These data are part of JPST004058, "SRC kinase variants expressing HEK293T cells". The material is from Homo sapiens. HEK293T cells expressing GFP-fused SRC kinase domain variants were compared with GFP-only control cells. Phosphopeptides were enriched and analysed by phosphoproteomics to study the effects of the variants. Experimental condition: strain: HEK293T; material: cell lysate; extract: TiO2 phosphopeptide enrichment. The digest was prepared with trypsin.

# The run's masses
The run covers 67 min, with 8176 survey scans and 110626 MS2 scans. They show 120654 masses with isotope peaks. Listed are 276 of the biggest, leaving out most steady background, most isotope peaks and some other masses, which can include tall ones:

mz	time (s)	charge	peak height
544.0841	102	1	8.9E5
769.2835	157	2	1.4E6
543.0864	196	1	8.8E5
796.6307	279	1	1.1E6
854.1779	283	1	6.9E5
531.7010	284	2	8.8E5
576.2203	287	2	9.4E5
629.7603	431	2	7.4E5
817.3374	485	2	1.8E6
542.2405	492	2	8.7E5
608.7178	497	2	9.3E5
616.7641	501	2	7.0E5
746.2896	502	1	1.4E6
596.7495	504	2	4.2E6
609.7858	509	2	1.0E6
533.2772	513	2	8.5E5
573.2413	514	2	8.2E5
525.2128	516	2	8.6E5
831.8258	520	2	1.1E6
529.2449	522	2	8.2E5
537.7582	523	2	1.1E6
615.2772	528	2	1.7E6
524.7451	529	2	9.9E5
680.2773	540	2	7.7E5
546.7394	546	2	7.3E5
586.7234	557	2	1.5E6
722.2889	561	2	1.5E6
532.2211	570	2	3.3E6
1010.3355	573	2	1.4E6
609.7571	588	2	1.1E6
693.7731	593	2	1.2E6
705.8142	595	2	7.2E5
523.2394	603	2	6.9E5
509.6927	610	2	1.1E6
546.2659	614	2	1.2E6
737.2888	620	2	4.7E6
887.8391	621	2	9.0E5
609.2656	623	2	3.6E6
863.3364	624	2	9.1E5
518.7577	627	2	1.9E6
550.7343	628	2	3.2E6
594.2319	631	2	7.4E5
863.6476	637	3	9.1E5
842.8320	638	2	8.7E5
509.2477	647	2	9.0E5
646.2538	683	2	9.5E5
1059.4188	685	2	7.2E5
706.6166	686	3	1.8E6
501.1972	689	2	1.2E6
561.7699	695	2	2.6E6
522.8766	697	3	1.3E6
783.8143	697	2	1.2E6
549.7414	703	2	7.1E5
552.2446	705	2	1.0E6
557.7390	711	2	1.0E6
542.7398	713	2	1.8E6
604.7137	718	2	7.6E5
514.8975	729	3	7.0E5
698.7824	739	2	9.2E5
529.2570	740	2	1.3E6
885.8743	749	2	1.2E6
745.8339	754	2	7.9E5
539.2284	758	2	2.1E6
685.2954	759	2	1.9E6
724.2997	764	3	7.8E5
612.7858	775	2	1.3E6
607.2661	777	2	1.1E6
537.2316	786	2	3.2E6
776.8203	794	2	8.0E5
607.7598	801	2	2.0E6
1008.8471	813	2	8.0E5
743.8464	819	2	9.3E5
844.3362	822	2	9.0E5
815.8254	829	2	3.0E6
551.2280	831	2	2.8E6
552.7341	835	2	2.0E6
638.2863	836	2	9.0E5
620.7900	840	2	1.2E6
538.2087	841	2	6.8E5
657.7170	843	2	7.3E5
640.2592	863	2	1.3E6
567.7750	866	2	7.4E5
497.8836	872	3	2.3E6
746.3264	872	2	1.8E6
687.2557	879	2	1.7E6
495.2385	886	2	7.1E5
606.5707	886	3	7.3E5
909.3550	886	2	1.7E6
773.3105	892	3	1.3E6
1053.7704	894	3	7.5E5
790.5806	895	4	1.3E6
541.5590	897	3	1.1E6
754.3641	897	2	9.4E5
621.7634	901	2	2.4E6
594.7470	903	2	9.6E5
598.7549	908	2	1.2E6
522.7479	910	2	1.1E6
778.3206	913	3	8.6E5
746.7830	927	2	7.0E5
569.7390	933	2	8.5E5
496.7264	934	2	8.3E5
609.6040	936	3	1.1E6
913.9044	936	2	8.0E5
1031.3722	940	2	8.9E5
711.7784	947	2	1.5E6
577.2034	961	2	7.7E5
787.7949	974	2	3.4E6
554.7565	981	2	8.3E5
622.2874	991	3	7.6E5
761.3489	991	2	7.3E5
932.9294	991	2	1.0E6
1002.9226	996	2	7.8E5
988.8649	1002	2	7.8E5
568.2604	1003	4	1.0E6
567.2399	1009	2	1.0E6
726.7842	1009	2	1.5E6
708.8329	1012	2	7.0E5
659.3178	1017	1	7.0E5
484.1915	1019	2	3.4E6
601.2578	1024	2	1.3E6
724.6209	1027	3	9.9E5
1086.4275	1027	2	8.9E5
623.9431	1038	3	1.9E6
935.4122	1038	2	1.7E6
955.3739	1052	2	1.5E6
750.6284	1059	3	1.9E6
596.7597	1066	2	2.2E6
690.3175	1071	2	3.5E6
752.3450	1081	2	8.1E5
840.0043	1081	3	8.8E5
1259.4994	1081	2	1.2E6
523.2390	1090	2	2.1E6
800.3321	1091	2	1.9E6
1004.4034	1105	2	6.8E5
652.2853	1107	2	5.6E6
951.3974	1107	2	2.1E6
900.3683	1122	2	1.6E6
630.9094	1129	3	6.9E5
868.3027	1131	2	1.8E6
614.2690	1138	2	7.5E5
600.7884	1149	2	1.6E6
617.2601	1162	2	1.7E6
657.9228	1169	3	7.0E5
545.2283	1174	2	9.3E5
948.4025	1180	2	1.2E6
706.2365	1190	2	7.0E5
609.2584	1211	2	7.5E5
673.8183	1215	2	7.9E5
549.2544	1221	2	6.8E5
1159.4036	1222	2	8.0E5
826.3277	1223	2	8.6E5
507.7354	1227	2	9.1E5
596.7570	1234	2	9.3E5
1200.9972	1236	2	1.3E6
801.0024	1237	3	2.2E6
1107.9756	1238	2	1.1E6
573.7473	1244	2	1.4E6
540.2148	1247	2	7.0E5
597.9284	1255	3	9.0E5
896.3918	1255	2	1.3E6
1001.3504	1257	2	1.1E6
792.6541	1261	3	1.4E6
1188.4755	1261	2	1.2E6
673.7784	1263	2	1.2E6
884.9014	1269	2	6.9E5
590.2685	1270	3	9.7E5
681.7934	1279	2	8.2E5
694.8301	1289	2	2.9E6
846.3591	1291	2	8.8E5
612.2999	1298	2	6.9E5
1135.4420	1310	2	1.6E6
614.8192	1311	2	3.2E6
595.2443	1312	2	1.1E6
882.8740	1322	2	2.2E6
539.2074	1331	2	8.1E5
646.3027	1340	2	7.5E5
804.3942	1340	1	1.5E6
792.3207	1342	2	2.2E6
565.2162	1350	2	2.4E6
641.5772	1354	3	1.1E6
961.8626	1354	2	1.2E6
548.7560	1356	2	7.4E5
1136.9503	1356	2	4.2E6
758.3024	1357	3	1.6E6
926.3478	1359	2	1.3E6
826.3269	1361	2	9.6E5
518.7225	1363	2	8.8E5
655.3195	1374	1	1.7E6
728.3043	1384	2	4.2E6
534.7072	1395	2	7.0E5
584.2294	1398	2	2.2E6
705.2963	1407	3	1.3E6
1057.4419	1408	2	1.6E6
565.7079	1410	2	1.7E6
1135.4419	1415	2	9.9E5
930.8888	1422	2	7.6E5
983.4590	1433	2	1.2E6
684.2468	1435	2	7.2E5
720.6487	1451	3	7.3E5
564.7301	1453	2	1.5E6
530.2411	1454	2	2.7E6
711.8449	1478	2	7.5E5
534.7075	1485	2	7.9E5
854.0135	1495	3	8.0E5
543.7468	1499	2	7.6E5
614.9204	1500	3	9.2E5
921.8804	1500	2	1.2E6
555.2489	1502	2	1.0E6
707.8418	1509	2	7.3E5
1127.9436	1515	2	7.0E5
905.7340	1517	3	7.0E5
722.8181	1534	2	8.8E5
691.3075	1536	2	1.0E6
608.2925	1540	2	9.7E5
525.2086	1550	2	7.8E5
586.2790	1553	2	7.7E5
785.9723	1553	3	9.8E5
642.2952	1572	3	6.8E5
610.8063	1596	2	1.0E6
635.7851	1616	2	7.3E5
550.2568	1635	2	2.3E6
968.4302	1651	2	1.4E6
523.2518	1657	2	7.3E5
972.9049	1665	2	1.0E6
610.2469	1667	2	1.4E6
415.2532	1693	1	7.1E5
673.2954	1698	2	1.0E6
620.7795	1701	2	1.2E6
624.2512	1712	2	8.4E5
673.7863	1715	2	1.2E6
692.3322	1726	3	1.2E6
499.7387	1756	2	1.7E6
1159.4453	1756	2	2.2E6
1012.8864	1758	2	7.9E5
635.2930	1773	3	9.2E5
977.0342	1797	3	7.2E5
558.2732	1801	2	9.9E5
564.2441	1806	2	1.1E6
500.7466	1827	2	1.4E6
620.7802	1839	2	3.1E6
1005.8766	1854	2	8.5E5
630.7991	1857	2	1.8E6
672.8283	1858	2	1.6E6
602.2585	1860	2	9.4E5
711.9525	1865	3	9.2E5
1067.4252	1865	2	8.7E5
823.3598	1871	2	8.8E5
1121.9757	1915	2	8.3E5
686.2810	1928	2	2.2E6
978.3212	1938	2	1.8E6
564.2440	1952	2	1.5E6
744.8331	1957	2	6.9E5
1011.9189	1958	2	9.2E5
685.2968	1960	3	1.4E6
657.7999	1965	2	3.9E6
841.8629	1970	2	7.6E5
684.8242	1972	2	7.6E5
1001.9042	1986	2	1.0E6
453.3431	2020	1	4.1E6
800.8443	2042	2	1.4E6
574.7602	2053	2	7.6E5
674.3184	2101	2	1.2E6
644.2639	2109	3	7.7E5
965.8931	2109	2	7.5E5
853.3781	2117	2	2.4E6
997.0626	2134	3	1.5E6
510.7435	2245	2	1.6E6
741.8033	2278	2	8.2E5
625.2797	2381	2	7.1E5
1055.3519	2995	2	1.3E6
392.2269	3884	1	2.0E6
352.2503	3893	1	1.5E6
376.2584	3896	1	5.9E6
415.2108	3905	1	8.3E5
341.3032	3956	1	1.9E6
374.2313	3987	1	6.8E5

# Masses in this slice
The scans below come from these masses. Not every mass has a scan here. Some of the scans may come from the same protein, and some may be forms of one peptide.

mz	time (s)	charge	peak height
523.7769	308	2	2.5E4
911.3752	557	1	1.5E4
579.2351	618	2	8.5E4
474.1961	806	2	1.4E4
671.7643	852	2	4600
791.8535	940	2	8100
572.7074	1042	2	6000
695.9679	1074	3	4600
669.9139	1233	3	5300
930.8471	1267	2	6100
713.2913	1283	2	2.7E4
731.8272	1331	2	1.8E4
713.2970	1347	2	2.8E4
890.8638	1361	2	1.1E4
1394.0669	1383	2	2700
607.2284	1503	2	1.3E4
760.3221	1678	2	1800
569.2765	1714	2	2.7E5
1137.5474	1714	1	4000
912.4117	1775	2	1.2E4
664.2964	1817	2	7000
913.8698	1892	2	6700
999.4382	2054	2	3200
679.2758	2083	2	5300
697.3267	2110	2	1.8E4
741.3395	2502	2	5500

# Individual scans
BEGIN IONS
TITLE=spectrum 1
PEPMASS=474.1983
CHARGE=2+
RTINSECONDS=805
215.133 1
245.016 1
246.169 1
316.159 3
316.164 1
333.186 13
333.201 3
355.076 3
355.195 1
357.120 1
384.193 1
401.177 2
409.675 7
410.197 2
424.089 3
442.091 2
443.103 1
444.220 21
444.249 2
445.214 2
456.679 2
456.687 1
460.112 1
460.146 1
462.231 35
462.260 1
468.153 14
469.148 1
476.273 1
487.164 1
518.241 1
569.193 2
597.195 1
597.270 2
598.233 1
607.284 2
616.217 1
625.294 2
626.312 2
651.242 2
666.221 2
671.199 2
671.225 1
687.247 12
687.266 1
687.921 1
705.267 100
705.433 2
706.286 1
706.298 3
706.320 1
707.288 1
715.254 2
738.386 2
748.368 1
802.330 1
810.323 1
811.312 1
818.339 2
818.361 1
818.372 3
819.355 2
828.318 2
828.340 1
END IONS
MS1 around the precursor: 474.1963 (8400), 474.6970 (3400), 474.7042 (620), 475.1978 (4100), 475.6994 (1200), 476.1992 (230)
First choice: ELY[+79.9663]ESAR
How sure: near certain
Runners-up: none
Fragment annotation:
* 316.16 = y3-NH3
* 333.19 = y3
* 357.12 = int. LY[+79.9663]
* 409.68 = y6^2
* 444.22 = y4-H2O
* 460.11 = int. Y[+79.9663]ES
* 462.23 = y4
* 468.15 = b3-H2O
* 597.20 = b4-H2O
* 687.25 = y5-H2O
* 705.27 = y5
* 818.34 = y6

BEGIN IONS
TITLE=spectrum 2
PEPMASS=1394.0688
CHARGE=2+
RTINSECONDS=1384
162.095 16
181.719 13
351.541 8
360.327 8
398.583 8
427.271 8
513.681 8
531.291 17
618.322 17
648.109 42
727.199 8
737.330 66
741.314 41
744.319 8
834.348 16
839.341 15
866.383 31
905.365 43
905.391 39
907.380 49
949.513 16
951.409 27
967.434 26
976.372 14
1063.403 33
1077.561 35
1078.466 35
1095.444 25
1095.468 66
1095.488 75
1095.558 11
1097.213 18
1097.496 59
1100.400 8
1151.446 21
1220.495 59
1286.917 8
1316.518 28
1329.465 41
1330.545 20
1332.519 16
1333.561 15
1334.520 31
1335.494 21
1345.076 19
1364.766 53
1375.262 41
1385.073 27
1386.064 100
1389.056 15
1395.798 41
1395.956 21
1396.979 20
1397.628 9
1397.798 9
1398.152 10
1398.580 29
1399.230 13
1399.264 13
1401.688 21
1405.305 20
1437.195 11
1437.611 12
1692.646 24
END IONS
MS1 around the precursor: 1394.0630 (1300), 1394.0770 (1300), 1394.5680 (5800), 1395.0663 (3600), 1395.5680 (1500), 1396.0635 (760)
First choice: SSSSVTTSETQPC[+57.0215]TPSSSDY[+79.9663]SDLQR
How sure: very likely
Runners-up: none
Fragment annotation:
* 531.29 = y4
* 618.32 = y5
* 737.33 = b8
* 866.38 = b9
* 967.43 = b10
* 976.37 = y7
* 1063.40 = y8
* 1078.47 = b11-NH3
* 1095.49 = b11
* 1316.52 = y11-H2O
* 1334.52 = y11
* 1345.08 = precursor-H3PO4^2
* 1385.07 = precursor-H2O^2
* 1692.65 = y14

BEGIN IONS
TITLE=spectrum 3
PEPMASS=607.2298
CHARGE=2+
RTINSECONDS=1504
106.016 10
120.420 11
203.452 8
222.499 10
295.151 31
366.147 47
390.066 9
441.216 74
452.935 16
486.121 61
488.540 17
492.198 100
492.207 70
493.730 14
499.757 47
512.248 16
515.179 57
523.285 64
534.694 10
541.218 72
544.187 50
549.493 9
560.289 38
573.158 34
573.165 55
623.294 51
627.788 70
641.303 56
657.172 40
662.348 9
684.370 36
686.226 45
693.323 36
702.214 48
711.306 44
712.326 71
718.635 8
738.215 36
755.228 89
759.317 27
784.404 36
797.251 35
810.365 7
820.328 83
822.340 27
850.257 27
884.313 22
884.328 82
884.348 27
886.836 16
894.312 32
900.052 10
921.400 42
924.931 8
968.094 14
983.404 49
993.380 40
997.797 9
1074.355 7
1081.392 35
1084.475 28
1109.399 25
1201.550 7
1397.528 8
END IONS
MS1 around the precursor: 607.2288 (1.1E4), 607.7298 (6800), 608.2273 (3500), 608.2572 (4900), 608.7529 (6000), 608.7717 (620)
First choice: DDVY[+79.9663]EAFM[+15.9949]K
How sure: near certain
Runners-up: none
Fragment annotation:
* 366.15 = int. AFM[+15.9949]
* 441.22 = y3
* 492.20 = y7^2
* 512.25 = y4
* 573.16 = b4
* 623.29 = y5-H2O
* 641.30 = y5
* 702.21 = b5
* 755.23 = b6-H2O
* 820.33 = y6-CH4SO
* 884.33 = y6
* 983.40 = y7
* 1081.39 = y8-NH3

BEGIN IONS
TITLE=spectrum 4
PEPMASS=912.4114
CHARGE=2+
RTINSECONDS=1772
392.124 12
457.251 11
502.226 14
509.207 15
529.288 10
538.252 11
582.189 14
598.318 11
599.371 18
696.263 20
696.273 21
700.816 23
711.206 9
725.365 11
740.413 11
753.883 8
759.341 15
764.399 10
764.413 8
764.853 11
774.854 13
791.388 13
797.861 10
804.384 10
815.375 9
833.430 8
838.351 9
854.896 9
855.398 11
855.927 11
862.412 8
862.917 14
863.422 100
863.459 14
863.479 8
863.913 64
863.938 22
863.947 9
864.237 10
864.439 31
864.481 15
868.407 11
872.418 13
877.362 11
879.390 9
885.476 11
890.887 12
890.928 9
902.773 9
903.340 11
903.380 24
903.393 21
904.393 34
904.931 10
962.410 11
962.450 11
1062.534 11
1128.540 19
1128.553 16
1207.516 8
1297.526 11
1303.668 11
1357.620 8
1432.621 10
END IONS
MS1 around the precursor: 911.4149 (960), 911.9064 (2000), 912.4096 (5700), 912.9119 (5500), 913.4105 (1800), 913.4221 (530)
First choice: DSGRLS[+79.9663]PDLSVC[+57.0215]GQPR
How sure: likely
Runners-up: DS[+79.9663]GRLSPDLSVC[+57.0215]GQPR (long shot)
The site of the modification is ambiguous.
Fragment annotation for the leading candidate:
* 457.25 = y4
* 696.27 = b6
* 854.90 = y15^2
* 855.40 = y15^2 M+1
* 863.42 = precursor-H3PO4^2
* 903.39 = precursor-H2O^2
* 1128.54 = y10
* 1207.52 = b11

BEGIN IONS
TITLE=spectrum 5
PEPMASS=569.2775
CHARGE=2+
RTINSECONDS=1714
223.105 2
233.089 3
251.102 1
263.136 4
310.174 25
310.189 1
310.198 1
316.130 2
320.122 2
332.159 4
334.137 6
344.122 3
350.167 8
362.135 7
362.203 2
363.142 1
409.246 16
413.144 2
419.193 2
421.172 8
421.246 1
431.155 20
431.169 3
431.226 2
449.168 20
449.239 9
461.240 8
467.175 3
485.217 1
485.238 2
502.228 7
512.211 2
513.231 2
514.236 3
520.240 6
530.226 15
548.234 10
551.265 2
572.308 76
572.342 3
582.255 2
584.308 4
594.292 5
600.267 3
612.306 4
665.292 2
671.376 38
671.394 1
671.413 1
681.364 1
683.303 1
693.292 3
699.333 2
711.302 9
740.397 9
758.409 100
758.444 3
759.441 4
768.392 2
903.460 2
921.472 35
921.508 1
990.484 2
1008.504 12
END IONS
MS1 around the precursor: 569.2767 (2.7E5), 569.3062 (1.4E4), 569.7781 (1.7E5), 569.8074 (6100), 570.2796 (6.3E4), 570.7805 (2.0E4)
First choice: ESYSVYVYK
How sure: near certain
Runners-up: none
Fragment annotation:
* 251.10 = int. SY
* 310.17 = y2
* 362.14 = b3-H2O
* 409.25 = y3
* 449.17 = b4-H2O
* 449.24 = int. SVYV
* 461.24 = y7^2
* 467.18 = b4
* 513.23 = int. YSVY
* 548.23 = b5-H2O
* 572.31 = y4
* 671.38 = y5
* 711.30 = b6-H2O
* 740.40 = y6-H2O
* 758.41 = y6
* 903.46 = y7-H2O
* 921.47 = y7
* 1008.50 = y8

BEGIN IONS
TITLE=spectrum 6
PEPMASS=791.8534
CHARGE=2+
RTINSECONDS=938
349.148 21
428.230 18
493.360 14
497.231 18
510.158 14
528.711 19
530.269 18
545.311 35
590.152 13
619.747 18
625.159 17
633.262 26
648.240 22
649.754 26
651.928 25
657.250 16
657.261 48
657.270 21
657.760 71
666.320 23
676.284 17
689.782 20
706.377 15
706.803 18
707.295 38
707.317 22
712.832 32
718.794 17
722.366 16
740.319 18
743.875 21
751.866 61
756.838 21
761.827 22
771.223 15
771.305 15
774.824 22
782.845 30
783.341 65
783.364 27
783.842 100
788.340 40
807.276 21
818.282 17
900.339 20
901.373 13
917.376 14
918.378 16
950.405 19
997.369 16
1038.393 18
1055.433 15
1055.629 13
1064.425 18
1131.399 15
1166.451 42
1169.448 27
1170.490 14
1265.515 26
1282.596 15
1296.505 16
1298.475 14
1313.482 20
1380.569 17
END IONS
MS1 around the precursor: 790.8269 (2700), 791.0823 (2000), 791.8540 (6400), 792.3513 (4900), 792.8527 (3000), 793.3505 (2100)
First choice: AVVGSDHEY[+79.9663]QVNGK
How sure: near certain
Runners-up: none
Fragment annotation:
* 545.31 = y5
* 619.75 = y10-H2O^2
* 633.26 = b11^2
* 657.26 = y11^2
* 657.76 = y11^2 M+1
* 666.32 = b7
* 706.80 = y12^2
* 718.79 = b13^2
* 771.31 = y6-NH3
* 782.85 = precursor-H2O^2
* 783.34 = precursor-NH3^2
* 783.84 = precursor-NH3^2 M+1
* 788.34 = y6
* 900.34 = y7-NH3
* 917.38 = y7
* 918.38 = y7 M+1
* 1038.39 = b9
* 1166.45 = b10
* 1169.45 = y9
* 1265.52 = b11
* 1296.51 = y11-NH3

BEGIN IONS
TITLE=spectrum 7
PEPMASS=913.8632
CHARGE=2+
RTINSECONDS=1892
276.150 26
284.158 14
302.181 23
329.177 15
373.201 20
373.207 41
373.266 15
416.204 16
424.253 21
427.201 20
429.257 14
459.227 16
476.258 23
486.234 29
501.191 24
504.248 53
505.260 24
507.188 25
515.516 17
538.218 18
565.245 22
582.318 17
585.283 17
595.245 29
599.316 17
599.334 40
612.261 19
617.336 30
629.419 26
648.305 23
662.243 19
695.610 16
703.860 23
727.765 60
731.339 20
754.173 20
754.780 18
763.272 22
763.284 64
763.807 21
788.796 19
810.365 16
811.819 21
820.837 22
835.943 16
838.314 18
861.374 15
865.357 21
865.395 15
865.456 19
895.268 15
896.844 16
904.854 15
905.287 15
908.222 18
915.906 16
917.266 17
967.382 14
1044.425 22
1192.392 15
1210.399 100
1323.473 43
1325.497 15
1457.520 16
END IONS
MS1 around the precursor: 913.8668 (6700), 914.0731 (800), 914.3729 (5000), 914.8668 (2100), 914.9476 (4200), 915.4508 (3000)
First choice: STLAMIY[+79.9663]EDQGDM[+15.9949]EK
How sure: near certain
Runners-up: none
Fragment annotation:
* 276.15 = y2
* 284.16 = b3-H2O
* 373.21 = b4
* 429.26 = int. LAMI
* 486.23 = b5-H2O
* 504.25 = b5
* 538.22 = y4
* 595.25 = y5
* 599.32 = b6-H2O
* 617.34 = b6
* 662.24 = y10^2
* 727.77 = y11^2
* 754.78 = y12-NH3^2
* 763.28 = y12^2
* 838.31 = y7
* 904.85 = precursor-H2O^2
* 967.38 = y8
* 1192.39 = y9-H2O
* 1210.40 = y9
* 1323.47 = y10

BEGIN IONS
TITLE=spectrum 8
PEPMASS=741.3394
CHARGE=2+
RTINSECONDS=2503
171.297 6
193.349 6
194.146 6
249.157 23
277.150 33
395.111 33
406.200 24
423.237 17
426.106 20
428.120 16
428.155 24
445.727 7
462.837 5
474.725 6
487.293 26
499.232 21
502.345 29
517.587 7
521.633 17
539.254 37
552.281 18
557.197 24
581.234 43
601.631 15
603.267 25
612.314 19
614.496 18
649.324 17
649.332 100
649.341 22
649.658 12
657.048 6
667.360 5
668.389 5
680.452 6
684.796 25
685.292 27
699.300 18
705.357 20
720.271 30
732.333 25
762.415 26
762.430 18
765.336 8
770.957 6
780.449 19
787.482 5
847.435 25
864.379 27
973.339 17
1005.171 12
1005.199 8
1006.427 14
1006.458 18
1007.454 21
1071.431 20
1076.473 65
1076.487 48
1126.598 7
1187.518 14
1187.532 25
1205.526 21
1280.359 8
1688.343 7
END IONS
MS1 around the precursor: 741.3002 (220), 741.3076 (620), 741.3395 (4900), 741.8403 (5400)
First choice: LYEAY[+79.9663]LPETFR
How sure: near certain
Runners-up: none
Fragment annotation:
* 249.16 = a2
* 277.15 = b2
* 406.20 = b3
* 423.24 = y3
* 552.28 = y4
* 603.27 = y9^2
* 649.33 = y5
* 684.80 = y10^2
* 685.29 = y10^2 M+1
* 720.27 = b5
* 732.33 = precursor-H2O^2
* 762.42 = y6
* 1076.49 = y8
* 1187.52 = y9-H2O
* 1205.53 = y9

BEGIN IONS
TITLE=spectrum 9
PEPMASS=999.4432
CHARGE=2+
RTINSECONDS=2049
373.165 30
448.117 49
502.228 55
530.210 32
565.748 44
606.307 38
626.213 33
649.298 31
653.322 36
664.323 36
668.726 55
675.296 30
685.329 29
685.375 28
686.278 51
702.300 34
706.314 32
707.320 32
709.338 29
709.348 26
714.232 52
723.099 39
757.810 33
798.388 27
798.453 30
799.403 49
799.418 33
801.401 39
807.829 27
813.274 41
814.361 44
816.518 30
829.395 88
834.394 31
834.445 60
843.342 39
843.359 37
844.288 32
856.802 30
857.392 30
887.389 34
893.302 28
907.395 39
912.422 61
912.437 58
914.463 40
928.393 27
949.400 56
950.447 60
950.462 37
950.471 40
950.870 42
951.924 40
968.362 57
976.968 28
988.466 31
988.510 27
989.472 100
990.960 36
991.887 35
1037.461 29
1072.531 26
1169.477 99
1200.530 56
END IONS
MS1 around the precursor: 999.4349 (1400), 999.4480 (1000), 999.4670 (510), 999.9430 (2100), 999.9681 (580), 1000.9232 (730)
First choice: SVDALDDLT[+79.9663]PPSTAESGSR
How sure: very likely
Runners-up: none
Fragment annotation:
* 373.17 = b4
* 707.32 = y7
* 829.40 = b8
* 857.39 = y17-H3PO4^2
* 912.44 = b9-H3PO4
* 950.45 = precursor-H3PO4^2
* 988.47 = y10
* 1169.48 = y11

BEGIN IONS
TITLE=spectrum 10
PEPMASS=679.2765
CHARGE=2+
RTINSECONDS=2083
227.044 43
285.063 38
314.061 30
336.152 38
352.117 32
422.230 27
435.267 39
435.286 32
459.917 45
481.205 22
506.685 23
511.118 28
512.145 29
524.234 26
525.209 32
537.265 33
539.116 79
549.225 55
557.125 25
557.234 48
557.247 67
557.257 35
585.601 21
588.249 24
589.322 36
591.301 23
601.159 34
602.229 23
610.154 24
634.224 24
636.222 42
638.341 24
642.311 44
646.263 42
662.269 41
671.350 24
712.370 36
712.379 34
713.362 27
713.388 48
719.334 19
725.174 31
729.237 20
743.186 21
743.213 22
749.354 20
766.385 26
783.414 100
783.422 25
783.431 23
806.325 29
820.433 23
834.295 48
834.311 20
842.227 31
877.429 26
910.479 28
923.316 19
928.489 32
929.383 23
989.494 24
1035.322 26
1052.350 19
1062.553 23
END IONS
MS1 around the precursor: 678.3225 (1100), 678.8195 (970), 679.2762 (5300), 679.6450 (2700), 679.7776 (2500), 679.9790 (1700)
First choice: EDSY[+79.9663]ANYFIR
How sure: very likely
Runners-up: EDS[+79.9663]YANYFIR (long shot)
The site of the modification is ambiguous.
Fragment annotation for the leading candidate:
* 435.27 = y3
* 557.13 = b4-H2O
* 557.25 = y8^2
* 712.38 = y5
* 743.19 = b6-NH3
* 766.39 = y6-NH3
* 783.41 = y6
* 1052.35 = b8-H2O

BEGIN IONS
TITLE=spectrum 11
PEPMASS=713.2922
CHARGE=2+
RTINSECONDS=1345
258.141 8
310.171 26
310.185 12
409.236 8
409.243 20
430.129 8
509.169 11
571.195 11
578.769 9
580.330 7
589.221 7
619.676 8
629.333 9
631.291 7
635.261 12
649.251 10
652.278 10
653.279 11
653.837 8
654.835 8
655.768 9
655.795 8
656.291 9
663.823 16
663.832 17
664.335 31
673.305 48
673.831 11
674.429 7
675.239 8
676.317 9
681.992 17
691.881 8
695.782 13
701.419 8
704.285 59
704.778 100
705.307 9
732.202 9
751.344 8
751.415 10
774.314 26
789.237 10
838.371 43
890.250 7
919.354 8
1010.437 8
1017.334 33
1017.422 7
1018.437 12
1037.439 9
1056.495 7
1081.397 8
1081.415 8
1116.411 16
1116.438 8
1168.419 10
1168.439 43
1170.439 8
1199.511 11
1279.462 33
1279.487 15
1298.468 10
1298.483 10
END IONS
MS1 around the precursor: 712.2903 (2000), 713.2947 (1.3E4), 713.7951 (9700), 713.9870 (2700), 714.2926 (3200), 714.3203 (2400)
First choice: KESY[+79.9663]SVY[+79.9663]VYK
How sure: very likely
Runners-up: none
Fragment annotation:
* 258.14 = b2
* 310.17 = y2
* 409.24 = y3
* 509.17 = b7^2
* 649.25 = y9^2
* 652.28 = y4
* 675.24 = b5
* 704.29 = precursor-H2O^2
* 704.78 = precursor-NH3^2
* 751.34 = y5
* 774.31 = b6
* 838.37 = y6
* 1017.33 = b7
* 1081.40 = y7
* 1116.41 = b8
* 1168.44 = y8
* 1279.46 = b9

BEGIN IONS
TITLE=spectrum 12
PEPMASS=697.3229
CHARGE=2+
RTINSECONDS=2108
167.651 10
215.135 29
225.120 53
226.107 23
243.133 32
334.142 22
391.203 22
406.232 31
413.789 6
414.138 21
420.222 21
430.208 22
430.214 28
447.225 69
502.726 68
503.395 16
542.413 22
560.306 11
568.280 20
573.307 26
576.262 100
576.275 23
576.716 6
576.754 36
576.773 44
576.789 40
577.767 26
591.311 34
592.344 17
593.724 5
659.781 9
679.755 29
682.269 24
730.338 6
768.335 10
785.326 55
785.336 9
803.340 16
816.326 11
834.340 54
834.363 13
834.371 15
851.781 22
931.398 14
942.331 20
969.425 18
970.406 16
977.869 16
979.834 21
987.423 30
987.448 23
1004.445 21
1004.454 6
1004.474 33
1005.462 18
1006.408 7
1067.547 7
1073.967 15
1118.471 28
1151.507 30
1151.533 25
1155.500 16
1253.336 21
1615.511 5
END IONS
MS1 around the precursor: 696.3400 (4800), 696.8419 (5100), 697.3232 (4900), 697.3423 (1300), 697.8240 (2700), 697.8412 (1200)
First choice: EIFGLY[+79.9663]GQTTGK
How sure: near certain
Runners-up: none
Fragment annotation:
* 225.12 = b2-H2O
* 243.13 = b2
* 406.23 = y4
* 447.23 = b4
* 502.73 = y9^2
* 560.31 = b5
* 573.31 = y6-H2O
* 576.26 = y10^2
* 591.31 = y6
* 785.33 = b6-H2O
* 803.34 = b6
* 816.33 = y7-H2O
* 834.34 = y7
* 970.41 = b8-H2O
* 987.42 = y9-NH3
* 1004.45 = y9
* 1151.51 = y10

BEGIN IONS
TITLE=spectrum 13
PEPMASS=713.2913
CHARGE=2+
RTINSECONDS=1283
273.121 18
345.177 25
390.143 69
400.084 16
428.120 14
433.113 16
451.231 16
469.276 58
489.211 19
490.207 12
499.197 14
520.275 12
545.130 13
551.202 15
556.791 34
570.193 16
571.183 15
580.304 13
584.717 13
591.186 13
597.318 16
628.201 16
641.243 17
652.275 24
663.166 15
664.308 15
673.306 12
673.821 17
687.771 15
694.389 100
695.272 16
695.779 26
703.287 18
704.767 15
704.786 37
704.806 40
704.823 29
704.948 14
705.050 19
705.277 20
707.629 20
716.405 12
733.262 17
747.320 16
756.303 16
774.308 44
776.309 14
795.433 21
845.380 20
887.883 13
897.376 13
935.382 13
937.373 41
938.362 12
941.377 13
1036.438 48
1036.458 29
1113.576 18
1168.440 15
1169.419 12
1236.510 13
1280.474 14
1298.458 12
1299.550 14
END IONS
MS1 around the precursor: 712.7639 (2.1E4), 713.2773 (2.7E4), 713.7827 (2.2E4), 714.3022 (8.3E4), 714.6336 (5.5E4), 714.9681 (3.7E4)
Same precursor as scan 11. A modification may sit on another residue here, which would move the fragments between the two sites. Recurring here: scan 11's b6, y4 and y8.
First choice: KESY[+79.9663]SVYVY[+79.9663]K
How sure: near certain
Runners-up: none
Fragment annotation:
* 345.18 = b3
* 390.14 = y2
* 489.21 = y3
* 570.19 = b4-H2O
* 571.18 = b4-NH3
* 584.72 = y8^2
* 652.28 = y4
* 664.31 = precursor-H3PO4^2
* 756.30 = b6-H2O
* 774.31 = b6
* 937.37 = b7
* 1036.44 = b8
* 1168.44 = y8

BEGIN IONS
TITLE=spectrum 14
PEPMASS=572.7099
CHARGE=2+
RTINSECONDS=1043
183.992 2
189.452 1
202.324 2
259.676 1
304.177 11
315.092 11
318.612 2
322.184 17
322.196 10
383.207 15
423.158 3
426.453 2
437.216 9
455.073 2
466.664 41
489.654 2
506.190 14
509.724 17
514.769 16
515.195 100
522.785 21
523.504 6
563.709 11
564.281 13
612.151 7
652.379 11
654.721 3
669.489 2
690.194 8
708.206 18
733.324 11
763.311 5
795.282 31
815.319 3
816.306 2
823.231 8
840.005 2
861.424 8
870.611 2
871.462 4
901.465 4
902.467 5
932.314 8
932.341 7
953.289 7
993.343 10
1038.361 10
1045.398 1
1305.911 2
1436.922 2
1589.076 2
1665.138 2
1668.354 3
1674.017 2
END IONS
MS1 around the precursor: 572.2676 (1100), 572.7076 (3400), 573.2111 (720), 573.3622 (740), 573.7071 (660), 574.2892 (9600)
First choice: DPHY[+79.9663]DDFR
How sure: near certain
Runners-up: none
Fragment annotation:
* 304.18 = y2-H2O
* 322.18 = y2
* 437.22 = y3
* 466.66 = y6^2
* 506.19 = y7-H2O^2
* 515.20 = y7^2
* 563.71 = precursor-H2O^2
* 690.19 = b5-H2O
* 708.21 = b5
* 795.28 = y5
* 823.23 = b6
* 932.34 = y6

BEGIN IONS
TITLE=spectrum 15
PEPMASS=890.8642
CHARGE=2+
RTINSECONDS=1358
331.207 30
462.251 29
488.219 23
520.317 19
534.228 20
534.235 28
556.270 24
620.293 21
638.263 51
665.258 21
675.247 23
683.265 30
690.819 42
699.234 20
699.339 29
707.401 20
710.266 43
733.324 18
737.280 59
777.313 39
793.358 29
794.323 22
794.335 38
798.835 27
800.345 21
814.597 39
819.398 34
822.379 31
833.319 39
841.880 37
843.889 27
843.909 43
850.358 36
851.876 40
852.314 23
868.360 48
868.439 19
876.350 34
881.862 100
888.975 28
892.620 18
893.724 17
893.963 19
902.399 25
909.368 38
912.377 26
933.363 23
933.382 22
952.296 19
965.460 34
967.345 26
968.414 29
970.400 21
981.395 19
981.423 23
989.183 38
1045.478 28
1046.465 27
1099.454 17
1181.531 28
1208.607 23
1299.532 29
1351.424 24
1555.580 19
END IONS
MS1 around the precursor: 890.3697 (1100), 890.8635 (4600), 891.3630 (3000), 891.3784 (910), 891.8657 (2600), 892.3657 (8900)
First choice: VQEY[+79.9663]HIMSSC[+57.0215]YQR
How sure: very likely
Runners-up: none
Fragment annotation:
* 737.28 = b5
* 777.31 = y11^2
* 800.35 = y6
* 841.88 = precursor-H3PO4^2
* 850.36 = b6
* 881.86 = precursor-H2O^2
* 981.40 = b7
* 1181.53 = y9

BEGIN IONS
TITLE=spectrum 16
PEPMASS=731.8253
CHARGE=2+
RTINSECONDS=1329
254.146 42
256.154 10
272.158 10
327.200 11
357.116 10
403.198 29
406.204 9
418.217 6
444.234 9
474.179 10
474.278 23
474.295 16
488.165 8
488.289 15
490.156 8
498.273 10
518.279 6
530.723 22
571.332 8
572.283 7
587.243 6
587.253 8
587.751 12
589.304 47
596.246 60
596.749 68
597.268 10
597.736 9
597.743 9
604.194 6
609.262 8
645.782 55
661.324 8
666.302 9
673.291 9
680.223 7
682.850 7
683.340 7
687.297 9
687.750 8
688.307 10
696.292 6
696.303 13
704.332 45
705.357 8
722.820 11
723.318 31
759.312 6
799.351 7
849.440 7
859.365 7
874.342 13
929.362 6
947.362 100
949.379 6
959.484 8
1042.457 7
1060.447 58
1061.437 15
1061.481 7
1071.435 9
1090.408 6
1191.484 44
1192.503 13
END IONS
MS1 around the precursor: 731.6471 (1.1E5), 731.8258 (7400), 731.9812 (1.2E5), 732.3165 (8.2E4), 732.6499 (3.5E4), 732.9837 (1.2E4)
First choice: ATVMLY[+79.9663]DDGNKR
How sure: near certain
Runners-up: none
Fragment annotation:
* 254.15 = b3-H2O
* 272.16 = b3
* 403.20 = b4
* 474.18 = y7^2
* 474.28 = y4
* 498.27 = b5-H2O
* 530.72 = y8^2
* 572.28 = y5-NH3
* 587.24 = y9-H2O^2
* 589.30 = y5
* 596.25 = y9^2
* 596.75 = y9^2 M+1
* 645.78 = y10^2
* 687.30 = y6-NH3
* 696.30 = y11^2
* 704.33 = y6
* 722.82 = precursor-H2O^2
* 723.32 = precursor-NH3^2
* 759.31 = b6
* 874.34 = b7
* 929.36 = y7-H2O
* 947.36 = y7
* 1060.45 = y8
* 1191.48 = y9

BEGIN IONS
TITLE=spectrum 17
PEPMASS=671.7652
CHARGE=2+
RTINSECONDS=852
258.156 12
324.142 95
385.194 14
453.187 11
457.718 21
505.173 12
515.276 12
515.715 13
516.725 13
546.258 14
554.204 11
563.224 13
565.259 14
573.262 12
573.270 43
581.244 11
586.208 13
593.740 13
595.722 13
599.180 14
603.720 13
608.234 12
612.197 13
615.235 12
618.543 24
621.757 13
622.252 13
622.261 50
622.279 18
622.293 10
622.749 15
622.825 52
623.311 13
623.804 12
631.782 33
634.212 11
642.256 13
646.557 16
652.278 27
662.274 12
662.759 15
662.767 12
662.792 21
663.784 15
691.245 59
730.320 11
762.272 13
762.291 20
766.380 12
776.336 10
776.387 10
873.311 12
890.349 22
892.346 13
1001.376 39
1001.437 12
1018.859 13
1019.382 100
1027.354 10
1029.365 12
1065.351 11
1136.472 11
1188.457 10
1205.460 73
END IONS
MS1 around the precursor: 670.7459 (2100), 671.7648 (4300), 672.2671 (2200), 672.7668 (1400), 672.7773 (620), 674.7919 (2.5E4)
First choice: HWEQAGEY[+79.9663]SR
How sure: near certain
Runners-up: none
Fragment annotation:
* 324.14 = b2
* 453.19 = b3
* 505.17 = y3
* 581.24 = b4
* 634.21 = y4
* 652.28 = b5
* 662.76 = precursor-H2O^2
* 691.25 = y5
* 762.29 = y6
* 873.31 = y7-NH3
* 890.35 = y7
* 1001.38 = y8-H2O
* 1019.38 = y8
* 1188.46 = y9-NH3
* 1205.46 = y9

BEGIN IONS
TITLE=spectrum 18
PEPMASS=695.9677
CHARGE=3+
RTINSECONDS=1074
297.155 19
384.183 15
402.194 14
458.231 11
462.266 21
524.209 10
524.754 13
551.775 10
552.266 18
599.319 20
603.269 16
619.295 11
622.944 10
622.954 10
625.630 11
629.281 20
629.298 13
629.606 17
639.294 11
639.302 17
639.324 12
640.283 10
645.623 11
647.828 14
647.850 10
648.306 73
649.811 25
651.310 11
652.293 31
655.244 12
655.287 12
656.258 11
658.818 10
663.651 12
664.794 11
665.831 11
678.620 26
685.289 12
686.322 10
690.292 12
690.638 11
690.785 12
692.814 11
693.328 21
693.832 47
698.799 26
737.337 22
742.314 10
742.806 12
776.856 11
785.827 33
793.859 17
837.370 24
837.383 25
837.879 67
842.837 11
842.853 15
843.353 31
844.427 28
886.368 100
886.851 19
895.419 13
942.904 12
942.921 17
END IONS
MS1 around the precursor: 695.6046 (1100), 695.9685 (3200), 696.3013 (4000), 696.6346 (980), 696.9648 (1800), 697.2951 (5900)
First choice: NSLSNSSGAS[+79.9663]ADAGSTHISSR
How sure: likely
Runners-up: NSLSNSS[+79.9663]GASADAGSTHISSR (long shot)
The site of the modification is ambiguous.
Fragment annotation for the leading candidate:
* 297.16 = b3-H2O
* 384.18 = b4-H2O
* 402.19 = b4
* 458.23 = y9^2
* 462.27 = y4
* 599.32 = y5
* 603.27 = b6
* 649.81 = y14-H3PO4^2
* 690.29 = b7
* 693.33 = y15-H3PO4^2
* 698.80 = y14^2
* 742.31 = y15^2
* 785.83 = y16^2
* 793.86 = y17-H3PO4^2
* 837.38 = y18-H3PO4^2
* 842.85 = y17^2
* 844.43 = y8
* 886.37 = y18^2
* 942.90 = y19^2

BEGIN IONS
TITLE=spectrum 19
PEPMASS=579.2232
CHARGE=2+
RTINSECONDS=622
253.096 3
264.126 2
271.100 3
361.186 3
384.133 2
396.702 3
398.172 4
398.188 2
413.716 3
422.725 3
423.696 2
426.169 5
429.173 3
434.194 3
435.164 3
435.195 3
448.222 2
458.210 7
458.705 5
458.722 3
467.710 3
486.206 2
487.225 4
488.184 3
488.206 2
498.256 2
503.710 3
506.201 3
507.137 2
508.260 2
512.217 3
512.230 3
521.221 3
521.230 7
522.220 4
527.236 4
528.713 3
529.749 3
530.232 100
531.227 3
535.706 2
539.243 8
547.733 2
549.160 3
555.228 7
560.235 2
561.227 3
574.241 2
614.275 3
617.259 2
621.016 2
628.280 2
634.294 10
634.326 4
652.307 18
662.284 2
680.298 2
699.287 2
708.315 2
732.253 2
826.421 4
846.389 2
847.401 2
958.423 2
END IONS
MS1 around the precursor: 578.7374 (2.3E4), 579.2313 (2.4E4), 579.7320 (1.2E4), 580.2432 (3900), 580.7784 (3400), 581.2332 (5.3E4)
First choice: SGS[+79.9663]GHFGSGER
How sure: very likely
Runners-up: none
Fragment annotation:
* 271.10 = b4-H3PO4
* 361.19 = y3
* 423.70 = y8^2
* 448.22 = y4
* 458.21 = y9-H3PO4^2
* 487.23 = y5-H2O
* 488.21 = y5-NH3
* 530.23 = precursor-H3PO4^2
* 535.71 = y10^2
* 555.23 = b6-H3PO4
* 634.29 = y6-H2O
* 652.31 = y6
* 699.29 = b8-H3PO4
* 846.39 = y8

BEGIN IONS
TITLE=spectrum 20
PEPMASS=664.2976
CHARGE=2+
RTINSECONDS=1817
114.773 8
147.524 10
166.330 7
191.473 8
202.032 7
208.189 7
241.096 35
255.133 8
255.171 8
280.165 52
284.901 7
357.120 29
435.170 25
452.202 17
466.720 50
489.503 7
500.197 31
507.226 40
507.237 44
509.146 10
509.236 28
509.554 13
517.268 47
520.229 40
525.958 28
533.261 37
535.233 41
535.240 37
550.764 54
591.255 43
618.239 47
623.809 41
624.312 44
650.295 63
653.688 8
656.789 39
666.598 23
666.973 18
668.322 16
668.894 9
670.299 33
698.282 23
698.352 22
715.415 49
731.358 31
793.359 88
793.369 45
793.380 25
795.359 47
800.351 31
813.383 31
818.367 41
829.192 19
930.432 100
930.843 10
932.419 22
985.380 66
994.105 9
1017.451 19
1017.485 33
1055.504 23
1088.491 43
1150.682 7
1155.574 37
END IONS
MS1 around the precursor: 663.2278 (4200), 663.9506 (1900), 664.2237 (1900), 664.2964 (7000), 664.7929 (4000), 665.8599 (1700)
First choice: [-17.0265]-QQASHYLY[+79.9663]VR
How sure: very likely
Runners-up: [-17.0265]-QQASHY[+79.9663]LYVR (long shot)
The site of the modification is ambiguous.
Fragment annotation for the leading candidate:
* 500.20 = y3-NH3
* 507.24 = a5
* 509.24 = y7^2
* 535.23 = b5
* 670.30 = a6
* 698.28 = b6
* 793.36 = b7-H2O
* 793.37 = y5
* 930.43 = y6
* 1017.45 = y7
* 1088.49 = y8

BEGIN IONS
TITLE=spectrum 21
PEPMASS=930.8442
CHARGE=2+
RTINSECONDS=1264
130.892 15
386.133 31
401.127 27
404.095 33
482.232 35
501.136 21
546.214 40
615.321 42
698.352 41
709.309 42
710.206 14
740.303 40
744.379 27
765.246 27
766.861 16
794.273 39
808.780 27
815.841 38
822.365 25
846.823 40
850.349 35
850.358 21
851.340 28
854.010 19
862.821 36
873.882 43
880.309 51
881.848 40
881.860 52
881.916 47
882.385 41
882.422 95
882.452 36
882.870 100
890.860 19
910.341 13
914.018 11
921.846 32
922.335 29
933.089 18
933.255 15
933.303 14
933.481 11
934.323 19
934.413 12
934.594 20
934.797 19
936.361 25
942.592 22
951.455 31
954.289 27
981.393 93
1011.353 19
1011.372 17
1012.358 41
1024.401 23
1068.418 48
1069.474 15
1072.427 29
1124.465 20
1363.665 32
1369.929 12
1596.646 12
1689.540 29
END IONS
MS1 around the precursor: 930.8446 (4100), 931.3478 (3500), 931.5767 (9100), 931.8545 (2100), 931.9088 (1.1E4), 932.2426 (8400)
Compared with scan 15, the neutral mass is about 79.96 Da heavier. Recurring here: scan 15's b6 and b7. Shifted by that mass: that scan's y6 to 880.31.
First choice: VQEY[+79.9663]HIMSSC[+57.0215]Y[+79.9663]QR
How sure: very likely
Runners-up: none
Fragment annotation:
* 546.21 = y3
* 808.78 = y11-NH3^2
* 822.37 = a6
* 850.35 = b6
* 880.31 = y6
* 881.86 = precursor-H3PO4^2
* 921.85 = precursor-H2O^2
* 922.34 = precursor-NH3^2
* 981.39 = b7
* 1011.35 = y7
* 1068.42 = b8

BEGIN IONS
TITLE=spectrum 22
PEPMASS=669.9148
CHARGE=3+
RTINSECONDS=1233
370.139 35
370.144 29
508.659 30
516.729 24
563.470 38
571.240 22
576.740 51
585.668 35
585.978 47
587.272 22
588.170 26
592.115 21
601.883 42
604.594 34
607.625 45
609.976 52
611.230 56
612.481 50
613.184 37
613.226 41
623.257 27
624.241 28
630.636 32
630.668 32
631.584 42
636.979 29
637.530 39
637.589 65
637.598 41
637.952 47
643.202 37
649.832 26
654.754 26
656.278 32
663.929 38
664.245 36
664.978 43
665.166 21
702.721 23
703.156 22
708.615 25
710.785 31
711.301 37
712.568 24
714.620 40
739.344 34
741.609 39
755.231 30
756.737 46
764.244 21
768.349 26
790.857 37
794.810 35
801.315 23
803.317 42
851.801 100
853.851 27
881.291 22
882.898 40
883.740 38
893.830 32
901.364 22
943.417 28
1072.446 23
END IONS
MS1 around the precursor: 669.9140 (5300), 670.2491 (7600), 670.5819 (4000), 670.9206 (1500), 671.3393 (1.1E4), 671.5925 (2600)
First choice: GFTDS[+79.9663]PHY[+79.9663]SDHLNDSR
How sure: likely
Runners-up: none
Fragment annotation:
* 587.27 = y5-NH3
* 588.17 = b5
* 601.88 = y14^3
* 664.25 = precursor-NH3^3
* 702.72 = b11^2
* 710.79 = y11^2
* 851.80 = y13^2
* 943.42 = y8

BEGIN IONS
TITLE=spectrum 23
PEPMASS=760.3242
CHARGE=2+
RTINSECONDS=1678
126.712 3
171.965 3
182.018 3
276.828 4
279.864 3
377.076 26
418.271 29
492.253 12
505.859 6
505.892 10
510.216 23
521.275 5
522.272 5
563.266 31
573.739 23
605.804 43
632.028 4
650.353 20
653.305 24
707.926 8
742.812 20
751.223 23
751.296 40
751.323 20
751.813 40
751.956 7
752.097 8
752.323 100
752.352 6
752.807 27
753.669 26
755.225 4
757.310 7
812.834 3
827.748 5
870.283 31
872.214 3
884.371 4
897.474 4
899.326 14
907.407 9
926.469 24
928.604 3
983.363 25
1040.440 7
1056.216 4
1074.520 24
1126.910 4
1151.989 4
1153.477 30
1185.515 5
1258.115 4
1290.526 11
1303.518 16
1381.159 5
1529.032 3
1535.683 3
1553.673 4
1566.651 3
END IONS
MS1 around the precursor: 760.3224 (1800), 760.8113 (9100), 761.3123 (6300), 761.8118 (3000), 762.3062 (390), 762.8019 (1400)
First choice: QTHGILEYY[+79.9663]C[+57.0215]R
How sure: toss-up
Runners-up: QTHGILEY[+79.9663]YC[+57.0215]R (toss-up)
The site of the modification is ambiguous.
Fragment annotation for the leading candidate:
* 650.35 = b6
* 751.32 = precursor-H2O^2
* 751.81 = precursor-NH3^2
* 870.28 = y5
* 983.36 = y6
* 1153.48 = y8
* 1185.52 = b9
* 1290.53 = y9

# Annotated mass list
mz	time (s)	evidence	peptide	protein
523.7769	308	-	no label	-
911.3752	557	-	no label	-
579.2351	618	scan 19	SGS[+79.9663]GHFGSGER	HOXA5
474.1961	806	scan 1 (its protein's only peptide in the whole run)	ELY[+79.9663]ESAR	DUSP9 (rests on one peptide)
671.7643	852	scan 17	HWEQAGEY[+79.9663]SR	IFT172
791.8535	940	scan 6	AVVGSDHEY[+79.9663]QVNGK	SEPTIN9
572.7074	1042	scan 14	DPHY[+79.9663]DDFR	LSR
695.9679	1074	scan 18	NSLSNSSGAS[+79.9663]ADAGSTHISSR (site uncertain)	HOXA5
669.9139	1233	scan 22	GFTDS[+79.9663]PHY[+79.9663]SDHLNDSR (uncertain)	TCF12, if the peptide is right
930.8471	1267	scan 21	VQEY[+79.9663]HIMSSC[+57.0215]Y[+79.9663]QR	FANCD2
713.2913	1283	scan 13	KESY[+79.9663]SVYVY[+79.9663]K	H2BC12L (or a close relative)
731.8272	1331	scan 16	ATVMLY[+79.9663]DDGNKR	VASP
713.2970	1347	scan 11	KESY[+79.9663]SVY[+79.9663]VYK	H2BC12L (or a close relative)
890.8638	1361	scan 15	VQEY[+79.9663]HIMSSC[+57.0215]YQR	FANCD2
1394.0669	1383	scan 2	SSSSVTTSETQPC[+57.0215]TPSSSDY[+79.9663]SDLQR	VASP
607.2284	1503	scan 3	DDVY[+79.9663]EAFM[+15.9949]K	WBP11
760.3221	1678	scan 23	QTHGILEYY[+79.9663]C[+57.0215]R (site uncertain)	DDX41
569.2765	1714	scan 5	ESYSVYVYK	H2BC12L (or a close relative)
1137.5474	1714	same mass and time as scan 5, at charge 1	ESYSVYVYK	H2BC12L (or a close relative)
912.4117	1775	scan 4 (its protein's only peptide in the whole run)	DSGRLS[+79.9663]PDLSVC[+57.0215]GQPR (site uncertain)	HASPIN (rests on one peptide)
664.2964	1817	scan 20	[-17.0265]-QQASHYLY[+79.9663]VR (site uncertain)	RRP7A
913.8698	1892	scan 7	STLAMIY[+79.9663]EDQGDM[+15.9949]EK	GTF3C3
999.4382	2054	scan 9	SVDALDDLT[+79.9663]PPSTAESGSR	LSR
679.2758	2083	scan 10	EDSY[+79.9663]ANYFIR (site uncertain)	BARGIN (or a close relative)
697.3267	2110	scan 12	EIFGLY[+79.9663]GQTTGK	SAR1A
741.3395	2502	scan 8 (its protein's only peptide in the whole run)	LYEAY[+79.9663]LPETFR	SMAP2 (rests on one peptide)

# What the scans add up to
- Scans 2 and 16: 2 peptides of Vasodilator-stimulated phosphoprotein (VASP, P50552). These scans cover residues 11-22 and 322-346 of its 380 residues.
- Scans 5, 11 and 13: 2 peptides of Histone H2B type F-S (H2BC12L, P57053). These scans cover residues 35-44 of its 126 residues. Each could also come from a close relative.
- Scans 9 and 14: 2 peptides of Lipolysis-stimulated lipoprotein receptor (LSR, Q86X29). These scans cover residues 493-511 and 548-555 of its 649 residues.
- Scans 18 and 19: 2 peptides of Homeobox protein Hox-A5 (HOXA5, P20719). These scans cover residues 59-69 and 120-140 of its 270 residues.